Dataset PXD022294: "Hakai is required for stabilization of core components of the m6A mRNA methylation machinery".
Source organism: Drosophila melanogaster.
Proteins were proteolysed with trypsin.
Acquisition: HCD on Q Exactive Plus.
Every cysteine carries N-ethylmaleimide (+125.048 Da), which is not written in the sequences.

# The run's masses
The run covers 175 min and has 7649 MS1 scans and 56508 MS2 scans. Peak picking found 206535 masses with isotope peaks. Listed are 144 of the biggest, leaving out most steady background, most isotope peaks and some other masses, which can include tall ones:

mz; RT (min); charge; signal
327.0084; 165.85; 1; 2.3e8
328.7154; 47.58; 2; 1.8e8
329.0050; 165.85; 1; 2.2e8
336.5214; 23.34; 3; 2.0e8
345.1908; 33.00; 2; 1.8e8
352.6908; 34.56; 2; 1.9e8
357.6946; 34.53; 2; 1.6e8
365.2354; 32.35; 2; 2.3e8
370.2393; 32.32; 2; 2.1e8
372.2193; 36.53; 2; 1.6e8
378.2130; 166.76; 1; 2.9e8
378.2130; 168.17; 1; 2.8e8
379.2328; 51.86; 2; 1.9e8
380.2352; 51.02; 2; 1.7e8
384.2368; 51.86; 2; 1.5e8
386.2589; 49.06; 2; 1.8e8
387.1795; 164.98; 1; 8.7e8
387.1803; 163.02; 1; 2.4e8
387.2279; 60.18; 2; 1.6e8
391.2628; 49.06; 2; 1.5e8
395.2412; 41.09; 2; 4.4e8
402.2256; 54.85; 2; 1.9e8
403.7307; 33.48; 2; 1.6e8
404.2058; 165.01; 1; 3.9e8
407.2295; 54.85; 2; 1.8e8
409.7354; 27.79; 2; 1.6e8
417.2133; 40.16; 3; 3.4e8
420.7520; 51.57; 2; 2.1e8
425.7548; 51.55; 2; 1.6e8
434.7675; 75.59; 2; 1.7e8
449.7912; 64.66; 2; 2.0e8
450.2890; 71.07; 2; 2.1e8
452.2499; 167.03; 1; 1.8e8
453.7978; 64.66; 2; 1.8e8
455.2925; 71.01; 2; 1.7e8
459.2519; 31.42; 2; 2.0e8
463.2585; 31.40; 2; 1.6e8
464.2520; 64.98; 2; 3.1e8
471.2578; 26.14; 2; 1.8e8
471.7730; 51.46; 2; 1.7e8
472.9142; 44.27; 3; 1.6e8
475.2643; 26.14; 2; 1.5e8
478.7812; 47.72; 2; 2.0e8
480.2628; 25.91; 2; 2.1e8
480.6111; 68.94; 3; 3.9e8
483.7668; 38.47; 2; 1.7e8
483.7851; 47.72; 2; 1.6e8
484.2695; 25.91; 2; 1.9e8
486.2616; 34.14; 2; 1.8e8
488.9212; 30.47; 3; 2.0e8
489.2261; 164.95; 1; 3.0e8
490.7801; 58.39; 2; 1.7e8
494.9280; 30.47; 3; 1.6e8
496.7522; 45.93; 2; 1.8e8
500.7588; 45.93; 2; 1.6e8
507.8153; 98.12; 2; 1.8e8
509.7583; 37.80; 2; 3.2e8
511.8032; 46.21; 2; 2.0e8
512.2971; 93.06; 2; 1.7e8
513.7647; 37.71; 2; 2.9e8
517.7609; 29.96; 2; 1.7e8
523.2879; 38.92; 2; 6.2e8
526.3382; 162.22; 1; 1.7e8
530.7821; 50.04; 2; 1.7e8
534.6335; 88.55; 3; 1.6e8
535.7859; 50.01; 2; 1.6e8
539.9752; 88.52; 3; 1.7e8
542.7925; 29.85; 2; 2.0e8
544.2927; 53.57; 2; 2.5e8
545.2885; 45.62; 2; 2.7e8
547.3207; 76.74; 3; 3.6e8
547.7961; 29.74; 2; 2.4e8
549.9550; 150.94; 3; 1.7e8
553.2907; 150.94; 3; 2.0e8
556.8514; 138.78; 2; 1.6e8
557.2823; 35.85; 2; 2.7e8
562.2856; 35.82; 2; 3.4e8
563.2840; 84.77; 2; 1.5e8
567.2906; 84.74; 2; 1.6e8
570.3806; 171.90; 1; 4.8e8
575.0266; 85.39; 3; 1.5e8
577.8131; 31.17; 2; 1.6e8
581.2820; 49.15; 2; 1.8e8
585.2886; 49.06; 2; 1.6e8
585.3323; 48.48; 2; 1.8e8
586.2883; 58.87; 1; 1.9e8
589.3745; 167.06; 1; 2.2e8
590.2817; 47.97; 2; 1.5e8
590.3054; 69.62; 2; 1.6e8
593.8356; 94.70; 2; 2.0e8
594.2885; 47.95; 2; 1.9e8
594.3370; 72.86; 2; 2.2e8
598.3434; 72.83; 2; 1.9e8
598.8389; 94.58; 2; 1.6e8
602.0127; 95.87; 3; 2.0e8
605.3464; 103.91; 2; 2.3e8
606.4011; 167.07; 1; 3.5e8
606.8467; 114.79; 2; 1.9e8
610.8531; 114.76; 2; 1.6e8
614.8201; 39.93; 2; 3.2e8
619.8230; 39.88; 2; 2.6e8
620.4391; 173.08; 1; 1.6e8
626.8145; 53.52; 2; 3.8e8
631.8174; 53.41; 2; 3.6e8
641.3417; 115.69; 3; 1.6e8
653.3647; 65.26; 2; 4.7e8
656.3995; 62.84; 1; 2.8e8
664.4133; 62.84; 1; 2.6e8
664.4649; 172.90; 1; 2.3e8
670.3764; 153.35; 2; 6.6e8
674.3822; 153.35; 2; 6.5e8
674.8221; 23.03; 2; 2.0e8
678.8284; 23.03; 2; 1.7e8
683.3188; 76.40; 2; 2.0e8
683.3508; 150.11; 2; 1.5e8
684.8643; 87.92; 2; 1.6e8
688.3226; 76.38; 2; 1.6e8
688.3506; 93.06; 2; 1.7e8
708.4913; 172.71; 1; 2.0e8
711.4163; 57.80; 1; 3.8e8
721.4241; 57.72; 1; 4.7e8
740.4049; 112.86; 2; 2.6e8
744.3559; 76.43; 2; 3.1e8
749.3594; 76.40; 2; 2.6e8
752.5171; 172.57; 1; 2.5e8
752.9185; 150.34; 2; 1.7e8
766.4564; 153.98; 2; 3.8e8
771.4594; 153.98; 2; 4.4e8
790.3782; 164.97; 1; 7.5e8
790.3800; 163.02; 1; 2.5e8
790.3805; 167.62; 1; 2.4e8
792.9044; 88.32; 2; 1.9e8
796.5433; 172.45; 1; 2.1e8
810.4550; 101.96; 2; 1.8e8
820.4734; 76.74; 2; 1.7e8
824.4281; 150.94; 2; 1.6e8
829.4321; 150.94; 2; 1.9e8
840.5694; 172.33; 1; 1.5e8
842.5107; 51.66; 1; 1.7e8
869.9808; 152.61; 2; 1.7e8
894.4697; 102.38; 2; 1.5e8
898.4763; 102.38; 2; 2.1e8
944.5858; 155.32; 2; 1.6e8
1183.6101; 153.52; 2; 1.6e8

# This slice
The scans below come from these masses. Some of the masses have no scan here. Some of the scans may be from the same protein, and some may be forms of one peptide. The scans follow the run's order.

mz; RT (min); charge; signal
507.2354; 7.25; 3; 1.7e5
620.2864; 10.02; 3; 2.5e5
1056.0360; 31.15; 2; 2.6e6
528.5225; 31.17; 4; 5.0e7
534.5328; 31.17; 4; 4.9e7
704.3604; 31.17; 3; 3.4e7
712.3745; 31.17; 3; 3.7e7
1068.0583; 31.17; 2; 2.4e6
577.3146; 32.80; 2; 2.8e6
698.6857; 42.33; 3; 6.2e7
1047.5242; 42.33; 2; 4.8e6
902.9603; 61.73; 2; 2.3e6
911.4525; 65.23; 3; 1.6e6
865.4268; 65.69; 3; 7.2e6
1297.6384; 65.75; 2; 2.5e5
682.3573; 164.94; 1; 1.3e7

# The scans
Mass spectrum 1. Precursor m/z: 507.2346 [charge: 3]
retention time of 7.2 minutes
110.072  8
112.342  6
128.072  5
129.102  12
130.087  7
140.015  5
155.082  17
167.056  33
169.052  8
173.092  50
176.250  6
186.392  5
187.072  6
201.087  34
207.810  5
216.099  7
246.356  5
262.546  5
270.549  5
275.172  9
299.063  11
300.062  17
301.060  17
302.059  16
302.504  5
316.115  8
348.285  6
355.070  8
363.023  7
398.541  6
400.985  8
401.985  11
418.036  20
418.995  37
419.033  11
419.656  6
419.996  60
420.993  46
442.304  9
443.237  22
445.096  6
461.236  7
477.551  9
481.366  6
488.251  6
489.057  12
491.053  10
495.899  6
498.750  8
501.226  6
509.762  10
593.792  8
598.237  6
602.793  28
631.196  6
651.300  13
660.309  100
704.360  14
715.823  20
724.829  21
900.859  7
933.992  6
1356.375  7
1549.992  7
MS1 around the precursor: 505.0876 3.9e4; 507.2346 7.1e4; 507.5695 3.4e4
Rank 1: AEDADGEKKDGEAGK
ID confidence: probable
Other contenders: none
Source protein: Failed axon connections (fax, Q95RI5)
Annotated peaks:
* 129.102 = y1-H2O
* 130.087 = y1-NH3
* 173.092 = a2
* 201.087 = b2
* 275.172 = y3
* 316.115 = b3
* 461.236 = y5
* 501.226 = precursor-H2O^3+
* 509.762 = y10^2+
* 593.792 = y12-H2O^2+
* 602.793 = y12^2+
* 651.300 = y13-H2O^2+
* 660.309 = y13^2+
* 704.360 = y7
* 715.823 = y14-H2O^2+
* 724.829 = y14^2+

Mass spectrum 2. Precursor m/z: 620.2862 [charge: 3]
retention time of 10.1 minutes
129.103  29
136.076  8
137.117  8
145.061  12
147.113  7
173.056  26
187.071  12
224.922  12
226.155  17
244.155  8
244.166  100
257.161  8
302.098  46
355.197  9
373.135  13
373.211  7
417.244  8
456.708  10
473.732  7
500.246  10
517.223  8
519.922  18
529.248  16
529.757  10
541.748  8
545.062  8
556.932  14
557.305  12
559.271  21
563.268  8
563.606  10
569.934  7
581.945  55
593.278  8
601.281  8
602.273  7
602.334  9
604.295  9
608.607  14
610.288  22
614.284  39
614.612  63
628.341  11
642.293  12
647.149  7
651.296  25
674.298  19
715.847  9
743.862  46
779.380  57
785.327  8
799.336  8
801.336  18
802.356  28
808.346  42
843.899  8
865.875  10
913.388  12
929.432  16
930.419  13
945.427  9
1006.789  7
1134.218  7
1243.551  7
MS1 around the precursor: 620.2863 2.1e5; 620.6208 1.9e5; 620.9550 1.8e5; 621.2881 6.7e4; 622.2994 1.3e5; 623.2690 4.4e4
Rank 1: DGEAGKQDKQQDGEEPK
ID confidence: secure
Other contenders: none
Source protein: Failed axon connections (fax, Q95RI5)
Annotated peaks:
* 129.103 = y1-H2O
* 145.061 = a2
* 147.113 = y1
* 173.056 = b2
* 187.071 = GE internal
* 226.155 = y2-H2O
* 244.166 = y2
* 257.161 = KQ internal
* 302.098 = b3
* 355.197 = y3-H2O
* 373.135 = b4
* 373.211 = y3
* 456.708 = b9-NH3^2+
* 500.246 = QDKQ internal
* 519.922 = y14^3+
* 529.248 = b10^2+
* 529.757 = y9^2+
* 559.271 = y5
* 581.945 = y16^3+
* 593.278 = b11^2+
* 614.284 = precursor-H2O^3+
* 614.612 = precursor-NH3^3+
* 642.293 = y11-H2O^2+
* 651.296 = y11^2+
* 674.298 = y6
* 743.862 = y13^2+
* 779.380 = y14^2+
* 785.327 = y7-NH3
* 799.336 = b15-H2O^2+
* 801.336 = b8
* 802.356 = y7
* 808.346 = b15^2+
* 843.899 = y15^2+
* 913.388 = y8-NH3
* 929.432 = b9
* 930.419 = y8

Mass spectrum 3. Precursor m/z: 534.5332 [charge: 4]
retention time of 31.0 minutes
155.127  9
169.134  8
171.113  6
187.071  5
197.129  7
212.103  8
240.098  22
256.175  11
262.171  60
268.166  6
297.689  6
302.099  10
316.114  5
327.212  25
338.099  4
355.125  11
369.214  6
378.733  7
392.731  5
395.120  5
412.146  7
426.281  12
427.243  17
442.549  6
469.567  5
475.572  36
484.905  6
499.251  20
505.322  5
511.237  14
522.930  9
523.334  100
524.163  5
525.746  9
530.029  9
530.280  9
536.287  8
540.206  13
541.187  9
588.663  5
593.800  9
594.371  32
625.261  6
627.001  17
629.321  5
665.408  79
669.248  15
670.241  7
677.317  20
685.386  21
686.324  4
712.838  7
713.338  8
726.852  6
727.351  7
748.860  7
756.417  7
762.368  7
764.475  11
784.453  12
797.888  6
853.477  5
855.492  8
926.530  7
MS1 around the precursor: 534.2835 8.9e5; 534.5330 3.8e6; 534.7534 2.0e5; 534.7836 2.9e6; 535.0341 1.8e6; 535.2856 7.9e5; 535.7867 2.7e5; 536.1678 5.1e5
Rank 1: QQDGEEPK(+8.01)K(+8.01)DEAVAAPVATK(+8.01)
ID confidence: secure
Other contenders: none
Source protein: Failed axon connections (fax, Q95RI5)
Annotated peaks:
* 155.127 = y1
* 169.134 = PV-CO internal
* 171.113 = AV internal
* 187.071 = GE internal
* 197.129 = PV internal
* 240.098 = b2-NH3
* 256.175 = y2
* 262.171 = y5^2+
* 268.166 = APV internal
* 297.689 = y6^2+
* 302.099 = DGE internal
* 316.114 = GEE internal
* 327.212 = y3
* 355.125 = b3-NH3
* 369.214 = PVAT internal
* 412.146 = b4-NH3
* 426.281 = y4
* 505.322 = y5-H2O
* 523.334 = y5
* 530.029 = precursor-H2O^4+
* 530.280 = precursor-NH3^4+
* 540.206 = b5-H2O
* 541.187 = b5-NH3
* 588.663 = y17^3+
* 594.371 = y6
* 627.001 = y18^3+
* 665.408 = y7
* 669.248 = b6-H2O
* 677.317 = b12-H2O^2+
* 685.386 = PK(+8.01)K(+8.01)DEA internal
* 686.324 = b12^2+
* 726.852 = b13-H2O^2+
* 727.351 = b13-NH3^2+
* 762.368 = b14-H2O^2+
* 764.475 = y8
* 797.888 = b15-H2O^2+

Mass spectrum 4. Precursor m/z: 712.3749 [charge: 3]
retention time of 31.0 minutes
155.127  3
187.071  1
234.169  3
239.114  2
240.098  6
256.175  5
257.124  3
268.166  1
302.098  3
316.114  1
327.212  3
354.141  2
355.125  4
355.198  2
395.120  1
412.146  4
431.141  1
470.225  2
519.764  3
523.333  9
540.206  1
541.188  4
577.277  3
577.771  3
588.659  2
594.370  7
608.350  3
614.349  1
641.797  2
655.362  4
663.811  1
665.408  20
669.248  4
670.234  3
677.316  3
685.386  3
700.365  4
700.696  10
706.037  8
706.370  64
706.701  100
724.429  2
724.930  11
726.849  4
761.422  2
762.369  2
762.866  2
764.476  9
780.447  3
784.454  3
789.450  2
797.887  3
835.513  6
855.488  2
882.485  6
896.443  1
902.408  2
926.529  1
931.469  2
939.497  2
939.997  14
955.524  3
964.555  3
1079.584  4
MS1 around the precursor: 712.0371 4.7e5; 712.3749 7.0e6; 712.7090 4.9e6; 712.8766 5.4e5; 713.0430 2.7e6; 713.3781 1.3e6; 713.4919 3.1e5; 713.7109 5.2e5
Same neutral mass as scan 3, at another charge and at about the same time. The peaks in common include that scan's y1, y2, y3, y5, y6, y7, y8 and y17^3+.
Rank 1: QQDGEEPK(+8.01)K(+8.01)DEAVAAPVATK(+8.01)
ID confidence: secure
Other contenders: none
Source protein: Failed axon connections (fax, Q95RI5)
Annotated peaks:
* 155.127 = y1
* 187.071 = GE internal
* 234.169 = PK(+8.01) internal
* 239.114 = b2-H2O
* 240.098 = b2-NH3
* 256.175 = y2
* 257.124 = b2
* 268.166 = APV internal
* 302.098 = DGE internal
* 316.114 = GEE internal
* 327.212 = y3
* 354.141 = b3-H2O
* 355.125 = b3-NH3
* 412.146 = b4-NH3
* 431.141 = DGEE internal
* 519.764 = b9-H2O^2+
* 523.333 = y5
* 540.206 = b5-H2O
* 541.188 = b5-NH3
* 577.277 = b10-H2O^2+
* 577.771 = b10-NH3^2+
* 588.659 = y17^3+
* 594.370 = y6
* 608.350 = y12^2+
* 614.349 = PK(+8.01)K(+8.01)DE internal
* 641.797 = b11-H2O^2+
* 665.408 = y7
* 669.248 = b6-H2O
* 670.234 = b6-NH3
* 677.316 = b12-H2O^2+
* 685.386 = PK(+8.01)K(+8.01)DEA internal
* 706.370 = precursor-H2O^3+
* 706.701 = precursor-NH3^3+
* 724.930 = y14^2+
* 726.849 = b13-H2O^2+
* 762.369 = b14-H2O^2+
* 762.866 = b14-NH3^2+
* 764.476 = y8
* 780.447 = y15-H2O^2+
* 789.450 = y15^2+
* 797.887 = b15-H2O^2+
* 835.513 = y9
* 882.485 = y17^2+
* 896.443 = b17-NH3^2+
* 902.408 = b8-H2O
* 931.469 = b18-H2O^2+
* 939.997 = y18^2+
* 964.555 = y10
* 1079.584 = y11

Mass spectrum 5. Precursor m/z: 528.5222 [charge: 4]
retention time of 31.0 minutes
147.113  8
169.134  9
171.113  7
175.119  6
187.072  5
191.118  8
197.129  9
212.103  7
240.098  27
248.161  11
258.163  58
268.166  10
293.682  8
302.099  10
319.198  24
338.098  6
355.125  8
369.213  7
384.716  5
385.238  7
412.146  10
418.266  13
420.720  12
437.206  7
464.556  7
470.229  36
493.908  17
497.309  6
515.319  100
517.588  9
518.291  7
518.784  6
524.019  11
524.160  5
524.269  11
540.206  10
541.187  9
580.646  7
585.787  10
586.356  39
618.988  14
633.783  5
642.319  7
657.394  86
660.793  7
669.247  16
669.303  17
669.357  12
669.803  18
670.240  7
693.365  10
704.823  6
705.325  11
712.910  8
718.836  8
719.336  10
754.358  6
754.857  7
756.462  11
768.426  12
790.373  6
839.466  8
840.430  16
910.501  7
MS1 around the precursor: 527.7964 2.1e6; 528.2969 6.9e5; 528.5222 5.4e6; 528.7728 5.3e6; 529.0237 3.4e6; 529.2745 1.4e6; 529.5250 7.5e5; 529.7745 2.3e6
Rank 1: QQDGEEPKKDEAVAAPVATK
ID confidence: secure
Other contenders: none
Source protein: Failed axon connections (fax, Q95RI5)
Annotated peaks:
* 147.113 = y1
* 169.134 = PV-CO internal
* 171.113 = AV internal
* 187.072 = GE internal
* 197.129 = PV internal
* 240.098 = b2-NH3
* 248.161 = y2
* 258.163 = y5^2+
* 268.166 = APV internal
* 293.682 = y6^2+
* 302.099 = DGE internal
* 319.198 = y3
* 355.125 = b3-NH3
* 369.213 = PVAT internal
* 412.146 = b4-NH3
* 418.266 = y4
* 497.309 = y5-H2O
* 515.319 = y5
* 524.019 = precursor-H2O^4+
* 524.269 = precursor-NH3^4+
* 540.206 = b5-H2O
* 541.187 = b5-NH3
* 580.646 = y17^3+
* 586.356 = y6
* 618.988 = y18^3+
* 633.783 = b11-H2O^2+
* 657.394 = y7
* 669.247 = b6-H2O
* 669.303 = b12-H2O^2+
* 669.357 = PKKDEA internal
* 669.803 = b12-H2O^2+ isotope
* 712.910 = y14^2+
* 718.836 = b13-H2O^2+
* 719.336 = b13-H2O^2+ isotope
* 754.358 = b14-H2O^2+
* 754.857 = b14-H2O^2+ isotope
* 756.462 = y8
* 768.426 = y15-H2O^2+
* 790.373 = b15-NH3^2+

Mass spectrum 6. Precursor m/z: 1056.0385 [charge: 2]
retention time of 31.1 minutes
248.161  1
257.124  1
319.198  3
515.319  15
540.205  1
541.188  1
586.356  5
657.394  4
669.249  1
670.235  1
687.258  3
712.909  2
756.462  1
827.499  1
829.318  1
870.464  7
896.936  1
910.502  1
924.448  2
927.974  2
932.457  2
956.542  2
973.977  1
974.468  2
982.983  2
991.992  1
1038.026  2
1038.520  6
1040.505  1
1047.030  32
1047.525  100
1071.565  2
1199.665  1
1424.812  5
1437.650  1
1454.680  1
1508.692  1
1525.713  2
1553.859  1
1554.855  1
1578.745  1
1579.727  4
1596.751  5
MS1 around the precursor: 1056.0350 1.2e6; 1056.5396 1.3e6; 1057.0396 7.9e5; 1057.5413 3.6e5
The same neutral mass as scan 5, in a different charge state and at about the same time. The peaks in common include scan 5's y2, y3, y5, y6, y7, y8 and y14^2+.
Rank 1: QQDGEEPKKDEAVAAPVATK
ID confidence: secure
Other contenders: none
Source protein: Failed axon connections (fax, Q95RI5)
Annotated peaks:
* 248.161 = y2
* 257.124 = b2
* 319.198 = y3
* 515.319 = y5
* 540.205 = b5-H2O
* 541.188 = b5-NH3
* 586.356 = y6
* 657.394 = y7
* 669.249 = b6-H2O
* 670.235 = b6-NH3
* 687.258 = b6
* 712.909 = y14^2+
* 756.462 = y8
* 827.499 = y9
* 870.464 = y17^2+
* 896.936 = b17^2+
* 927.974 = y18^2+
* 932.457 = b18^2+
* 956.542 = y10
* 973.977 = b19-H2O^2+
* 974.468 = b19-NH3^2+
* 982.983 = b19^2+
* 1040.505 = b9
* 1047.030 = precursor-H2O^2+
* 1047.525 = precursor-NH3^2+
* 1071.565 = y11
* 1199.665 = y12
* 1424.812 = y14
* 1437.650 = b13-NH3
* 1454.680 = b13
* 1508.692 = b14-NH3
* 1525.713 = b14
* 1553.859 = y15
* 1554.855 = y15 isotope
* 1578.745 = b15-H2O
* 1579.727 = b15-NH3
* 1596.751 = b15

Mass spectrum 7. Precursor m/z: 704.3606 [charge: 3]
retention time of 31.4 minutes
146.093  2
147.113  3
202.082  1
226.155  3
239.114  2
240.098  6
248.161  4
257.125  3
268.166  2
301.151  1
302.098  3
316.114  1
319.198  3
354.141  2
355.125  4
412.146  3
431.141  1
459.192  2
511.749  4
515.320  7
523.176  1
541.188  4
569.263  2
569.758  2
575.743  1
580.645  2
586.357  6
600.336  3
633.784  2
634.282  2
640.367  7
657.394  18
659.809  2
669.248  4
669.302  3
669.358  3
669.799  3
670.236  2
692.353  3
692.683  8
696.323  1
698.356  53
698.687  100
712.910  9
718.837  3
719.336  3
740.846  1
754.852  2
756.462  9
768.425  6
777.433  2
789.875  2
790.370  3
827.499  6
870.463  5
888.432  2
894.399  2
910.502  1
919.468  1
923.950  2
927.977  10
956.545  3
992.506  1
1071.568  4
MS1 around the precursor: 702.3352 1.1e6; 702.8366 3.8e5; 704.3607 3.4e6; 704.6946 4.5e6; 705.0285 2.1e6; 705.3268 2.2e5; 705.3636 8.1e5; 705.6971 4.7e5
The same neutral mass as scan 5, at another charge and at about the same time. The peaks in common include scan 5's y2, y3, y5, y6, y7, y8, y14^2+ and y17^3+.
Rank 1: QQDGEEPKKDEAVAAPVATK
ID confidence: secure
Other contenders: none
Source protein: Failed axon connections (fax, Q95RI5)
Annotated peaks:
* 147.113 = y1
* 226.155 = PK internal
* 239.114 = b2-H2O
* 240.098 = b2-NH3
* 248.161 = y2
* 257.125 = b2
* 268.166 = APV internal
* 302.098 = DGE internal
* 316.114 = GEE internal
* 319.198 = y3
* 354.141 = b3-H2O
* 355.125 = b3-NH3
* 412.146 = b4-NH3
* 431.141 = DGEE internal
* 511.749 = b9-H2O^2+
* 515.320 = y5
* 541.188 = b5-NH3
* 569.263 = b10-H2O^2+
* 569.758 = b10-NH3^2+
* 580.645 = y17^3+
* 586.357 = y6
* 600.336 = y12^2+
* 633.784 = b11-H2O^2+
* 634.282 = b11-NH3^2+
* 640.367 = y7-NH3
* 657.394 = y7
* 669.248 = b6-H2O
* 669.302 = b12-H2O^2+
* 669.358 = PKKDEA internal
* 669.799 = b12-NH3^2+
* 670.236 = b6-NH3
* 698.356 = precursor-H2O^3+
* 698.687 = precursor-NH3^3+
* 712.910 = y14^2+
* 718.837 = b13-H2O^2+
* 719.336 = b13-NH3^2+
* 754.852 = b14-NH3^2+
* 756.462 = y8
* 768.425 = y15-H2O^2+
* 777.433 = y15^2+
* 789.875 = b15-H2O^2+
* 790.370 = b15-NH3^2+
* 827.499 = y9
* 870.463 = y17^2+
* 888.432 = b17-NH3^2+
* 894.399 = b8-H2O
* 919.468 = y18-NH3^2+
* 923.950 = b18-NH3^2+
* 927.977 = y18^2+
* 956.545 = y10
* 1071.568 = y11

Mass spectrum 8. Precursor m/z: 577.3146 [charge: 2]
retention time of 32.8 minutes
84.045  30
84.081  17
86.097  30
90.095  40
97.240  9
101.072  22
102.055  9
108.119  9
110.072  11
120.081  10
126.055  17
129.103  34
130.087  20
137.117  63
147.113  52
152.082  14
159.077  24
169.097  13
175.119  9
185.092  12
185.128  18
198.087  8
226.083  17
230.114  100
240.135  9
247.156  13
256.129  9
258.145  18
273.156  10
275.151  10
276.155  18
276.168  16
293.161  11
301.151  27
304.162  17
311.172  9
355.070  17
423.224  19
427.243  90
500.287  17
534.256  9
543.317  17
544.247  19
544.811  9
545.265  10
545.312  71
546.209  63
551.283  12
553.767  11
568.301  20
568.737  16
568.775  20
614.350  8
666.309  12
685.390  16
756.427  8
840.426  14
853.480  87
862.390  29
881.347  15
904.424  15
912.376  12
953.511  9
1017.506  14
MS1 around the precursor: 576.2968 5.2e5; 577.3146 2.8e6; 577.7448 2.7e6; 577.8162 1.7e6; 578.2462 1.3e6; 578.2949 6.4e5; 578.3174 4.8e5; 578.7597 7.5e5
Rank 1: SAAAPAAAPAVEK
ID confidence: secure
Other contenders: none
Source protein: Failed axon connections (fax, Q95RI5)
Annotated peaks:
* 84.045 = Imm-E-H2O
* 84.081 = Imm-K-NH3
* 102.055 = Imm-E
* 129.103 = y1-H2O
* 130.087 = y1-NH3
* 147.113 = y1
* 159.077 = b2
* 230.114 = b3
* 240.135 = AAP internal
* 258.145 = y2-H2O
* 273.156 = a4
* 276.155 = y2
* 301.151 = b4
* 311.172 = AAAP internal
* 427.243 = y9^2+
* 543.317 = y5
* 614.350 = y6
* 685.390 = y7
* 756.427 = y8
* 853.480 = y9

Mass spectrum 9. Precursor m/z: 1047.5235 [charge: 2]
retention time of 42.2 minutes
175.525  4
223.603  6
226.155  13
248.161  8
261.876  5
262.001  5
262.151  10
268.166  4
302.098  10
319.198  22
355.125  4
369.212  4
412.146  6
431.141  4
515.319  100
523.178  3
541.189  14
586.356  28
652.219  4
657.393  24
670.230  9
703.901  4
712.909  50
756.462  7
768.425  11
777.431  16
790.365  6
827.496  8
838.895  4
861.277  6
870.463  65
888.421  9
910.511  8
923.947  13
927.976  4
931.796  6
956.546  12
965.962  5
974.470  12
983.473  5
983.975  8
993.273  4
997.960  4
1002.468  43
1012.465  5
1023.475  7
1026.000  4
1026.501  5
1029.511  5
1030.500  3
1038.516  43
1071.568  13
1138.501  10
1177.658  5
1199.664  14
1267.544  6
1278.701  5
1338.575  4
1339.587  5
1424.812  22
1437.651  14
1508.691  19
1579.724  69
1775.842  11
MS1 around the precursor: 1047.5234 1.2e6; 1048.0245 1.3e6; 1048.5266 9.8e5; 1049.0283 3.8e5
Relative to scan 5, this peptide measures about 17.03 Da lighter. Recurring here: scan 5's y2, y3, y5, y6, y7, y8 and y14^2+.
Rank 1: (-17.03)-QQDGEEPKKDEAVAAPVATK
ID confidence: secure
Other contenders: none
Source protein: Failed axon connections (fax, Q95RI5)
Annotated peaks:
* 226.155 = PK internal
* 248.161 = y2
* 268.166 = APV internal
* 302.098 = DGE internal
* 319.198 = y3
* 355.125 = b3
* 369.212 = PVAT internal
* 412.146 = b4
* 431.141 = DGEE internal
* 515.319 = y5
* 523.178 = b5-H2O
* 541.189 = b5
* 586.356 = y6
* 652.219 = b6-H2O
* 657.393 = y7
* 670.230 = b6
* 703.901 = y14-H2O^2+
* 712.909 = y14^2+
* 756.462 = y8
* 768.425 = y15-H2O^2+
* 777.431 = y15^2+
* 790.365 = b15^2+
* 827.496 = y9
* 838.895 = b16^2+
* 870.463 = y17^2+
* 888.421 = b17^2+
* 923.947 = b18^2+
* 927.976 = y18^2+
* 956.546 = y10
* 965.962 = b19-NH3^2+
* 974.470 = b19^2+
* 1023.475 = b9
* 1038.516 = precursor-H2O^2+
* 1071.568 = y11
* 1138.501 = b10
* 1199.664 = y12
* 1267.544 = b11
* 1338.575 = b12
* 1339.587 = b12 isotope
* 1424.812 = y14
* 1437.651 = b13
* 1508.691 = b14
* 1579.724 = b15
* 1775.842 = b17

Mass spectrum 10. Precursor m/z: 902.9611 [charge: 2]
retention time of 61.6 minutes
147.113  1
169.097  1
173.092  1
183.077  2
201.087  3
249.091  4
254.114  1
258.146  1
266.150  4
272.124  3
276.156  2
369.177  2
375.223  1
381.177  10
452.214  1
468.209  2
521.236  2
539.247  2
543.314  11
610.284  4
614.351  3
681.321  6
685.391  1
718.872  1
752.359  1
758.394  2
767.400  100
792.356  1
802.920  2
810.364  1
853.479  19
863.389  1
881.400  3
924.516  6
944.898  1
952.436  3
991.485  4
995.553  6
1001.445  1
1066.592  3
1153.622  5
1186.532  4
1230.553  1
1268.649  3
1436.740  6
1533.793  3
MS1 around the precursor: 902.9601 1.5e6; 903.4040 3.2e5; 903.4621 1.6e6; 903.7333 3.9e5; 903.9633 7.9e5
Against scan 8, this peptide measures about 651.29 Da heavier. The peaks in common include that scan's y1, y2, y5, y6, y7 and y9. Moved by the same mass: that scan's b2 to 810.364 (b9 here), b3 to 881.400 (b10 here), b4 to 952.436 (b11 here).
Rank 1: (+42.01)-SAAPPADSAAAPAAAPAVEK
ID confidence: favoured
Other contenders: none
Source protein: Failed axon connections (fax, Q95RI5), if the peptide is right
Annotated peaks:
* 147.113 = y1
* 169.097 = AP internal
* 173.092 = a2
* 183.077 = b2-H2O
* 201.087 = b2
* 254.114 = b3-H2O
* 258.146 = y2-H2O
* 266.150 = APP internal
* 272.124 = b3
* 276.156 = y2
* 369.177 = b4
* 375.223 = y3
* 381.177 = PPAD internal
* 468.209 = PPADS internal
* 539.247 = PPADSA internal
* 543.314 = y5
* 614.351 = y6
* 685.391 = y7
* 718.872 = y16^2+
* 758.394 = y17-H2O^2+
* 767.400 = y17^2+
* 792.356 = b9-H2O
* 802.920 = y18^2+
* 810.364 = b9
* 853.479 = y9
* 863.389 = b10-H2O
* 881.400 = b10
* 924.516 = y10
* 952.436 = b11
* 995.553 = y11
* 1066.592 = y12
* 1153.622 = y13
* 1268.649 = y14
* 1436.740 = y16
* 1533.793 = y17

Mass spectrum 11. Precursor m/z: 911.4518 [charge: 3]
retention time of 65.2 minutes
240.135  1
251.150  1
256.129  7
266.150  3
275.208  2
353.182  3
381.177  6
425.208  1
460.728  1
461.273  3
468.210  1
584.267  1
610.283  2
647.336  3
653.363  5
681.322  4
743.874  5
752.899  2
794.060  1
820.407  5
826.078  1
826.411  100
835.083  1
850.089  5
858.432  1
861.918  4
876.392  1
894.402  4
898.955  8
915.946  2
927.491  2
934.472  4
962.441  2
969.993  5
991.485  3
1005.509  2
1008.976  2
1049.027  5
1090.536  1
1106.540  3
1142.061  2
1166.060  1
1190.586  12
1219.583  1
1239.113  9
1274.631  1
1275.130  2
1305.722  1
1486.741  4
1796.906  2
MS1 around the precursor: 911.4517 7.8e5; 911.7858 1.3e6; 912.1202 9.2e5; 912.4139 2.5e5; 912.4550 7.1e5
Rank 1: (+26.02)-SAAPPADSAAAPAAAPAVEKAEDADGEKK
ID confidence: probable
Other contenders: none
Source protein: Failed axon connections (fax, Q95RI5)
Annotated peaks:
* 240.135 = AAP internal
* 256.129 = b3
* 266.150 = APP internal
* 275.208 = y2
* 353.182 = b4
* 381.177 = PPAD internal
* 461.273 = y4
* 468.210 = PPADS internal
* 647.336 = y6
* 743.874 = y14^2+
* 826.411 = y26^3+
* 850.089 = y27^3+
* 898.955 = y18^2+
* 934.472 = y19^2+
* 962.441 = y9
* 969.993 = y20^2+
* 1005.509 = y21^2+
* 1049.027 = y22^2+
* 1090.536 = y10
* 1106.540 = y23^2+
* 1142.061 = y24^2+
* 1190.586 = y25^2+
* 1219.583 = y11
* 1239.113 = y26^2+
* 1274.631 = y27^2+
* 1275.130 = y27^2+ isotope
* 1486.741 = y14
* 1796.906 = y18

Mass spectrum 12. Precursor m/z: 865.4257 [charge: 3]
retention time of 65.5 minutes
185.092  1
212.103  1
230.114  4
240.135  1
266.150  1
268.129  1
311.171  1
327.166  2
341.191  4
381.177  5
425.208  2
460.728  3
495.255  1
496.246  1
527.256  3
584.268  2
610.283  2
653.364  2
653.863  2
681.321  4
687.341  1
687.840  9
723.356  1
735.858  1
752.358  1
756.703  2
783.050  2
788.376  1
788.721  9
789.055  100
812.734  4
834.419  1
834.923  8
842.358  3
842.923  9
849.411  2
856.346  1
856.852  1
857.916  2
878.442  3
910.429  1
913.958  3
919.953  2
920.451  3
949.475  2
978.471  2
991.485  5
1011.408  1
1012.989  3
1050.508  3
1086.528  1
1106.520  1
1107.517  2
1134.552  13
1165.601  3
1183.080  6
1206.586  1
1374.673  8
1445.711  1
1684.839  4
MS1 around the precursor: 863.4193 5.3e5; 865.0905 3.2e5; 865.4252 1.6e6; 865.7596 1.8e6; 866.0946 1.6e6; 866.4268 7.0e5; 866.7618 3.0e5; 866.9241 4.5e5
Rank 1: SAAPPADSAAAPAAAPAVEK(+8.01)AEDADGEK(+8.01)
ID confidence: secure
Other contenders: none
Source protein: Failed axon connections (fax, Q95RI5)
Annotated peaks:
* 212.103 = b3-H2O
* 230.114 = b3
* 240.135 = AAP internal
* 266.150 = APP internal
* 311.171 = AAAP internal
* 327.166 = b4
* 341.191 = y3
* 381.177 = PPAD internal
* 495.255 = b6
* 527.256 = y5
* 610.283 = b7
* 687.840 = y13^2+
* 723.356 = y14^2+
* 789.055 = y25^3+
* 812.734 = y26^3+
* 842.358 = y8
* 842.923 = y17^2+
* 878.442 = y18^2+
* 910.429 = b11
* 913.958 = y19^2+
* 949.475 = y20^2+
* 978.471 = y9
* 1050.508 = y22^2+
* 1107.517 = y10
* 1134.552 = y24^2+
* 1183.080 = y25^2+
* 1206.586 = y11
* 1374.673 = y13
* 1445.711 = y14
* 1684.839 = y17

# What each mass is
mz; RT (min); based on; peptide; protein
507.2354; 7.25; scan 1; AEDADGEKKDGEAGK; fax
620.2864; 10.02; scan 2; DGEAGKQDKQQDGEEPK; fax
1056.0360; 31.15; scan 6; QQDGEEPKKDEAVAAPVATK; fax
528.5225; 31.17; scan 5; QQDGEEPKKDEAVAAPVATK; fax
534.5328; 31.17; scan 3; QQDGEEPK(+8.01)K(+8.01)DEAVAAPVATK(+8.01); fax
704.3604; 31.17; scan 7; QQDGEEPKKDEAVAAPVATK; fax
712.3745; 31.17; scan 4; QQDGEEPK(+8.01)K(+8.01)DEAVAAPVATK(+8.01); fax
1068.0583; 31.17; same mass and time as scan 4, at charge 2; QQDGEEPK(+8.01)K(+8.01)DEAVAAPVATK(+8.01); fax
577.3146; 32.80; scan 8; SAAAPAAAPAVEK; fax
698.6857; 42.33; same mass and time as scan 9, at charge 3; (-17.03)-QQDGEEPKKDEAVAAPVATK; fax
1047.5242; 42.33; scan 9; (-17.03)-QQDGEEPKKDEAVAAPVATK; fax
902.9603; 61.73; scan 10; (+42.01)-SAAPPADSAAAPAAAPAVEK (uncertain); fax, if the peptide is right
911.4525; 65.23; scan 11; (+26.02)-SAAPPADSAAAPAAAPAVEKAEDADGEKK; fax
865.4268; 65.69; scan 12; SAAPPADSAAAPAAAPAVEK(+8.01)AEDADGEK(+8.01); fax
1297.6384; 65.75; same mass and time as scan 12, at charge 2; SAAPPADSAAAPAAAPAVEK(+8.01)AEDADGEK(+8.01); fax
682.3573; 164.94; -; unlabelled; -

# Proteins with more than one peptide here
- Scans 1, 2, 3, 4, 5, 6, 7, 8, 9, 11 and 12: 6 peptides of Failed axon connections (fax, Q95RI5). These scans cover residues 28-85 of its 418 residues. Scan 10 may belong here too.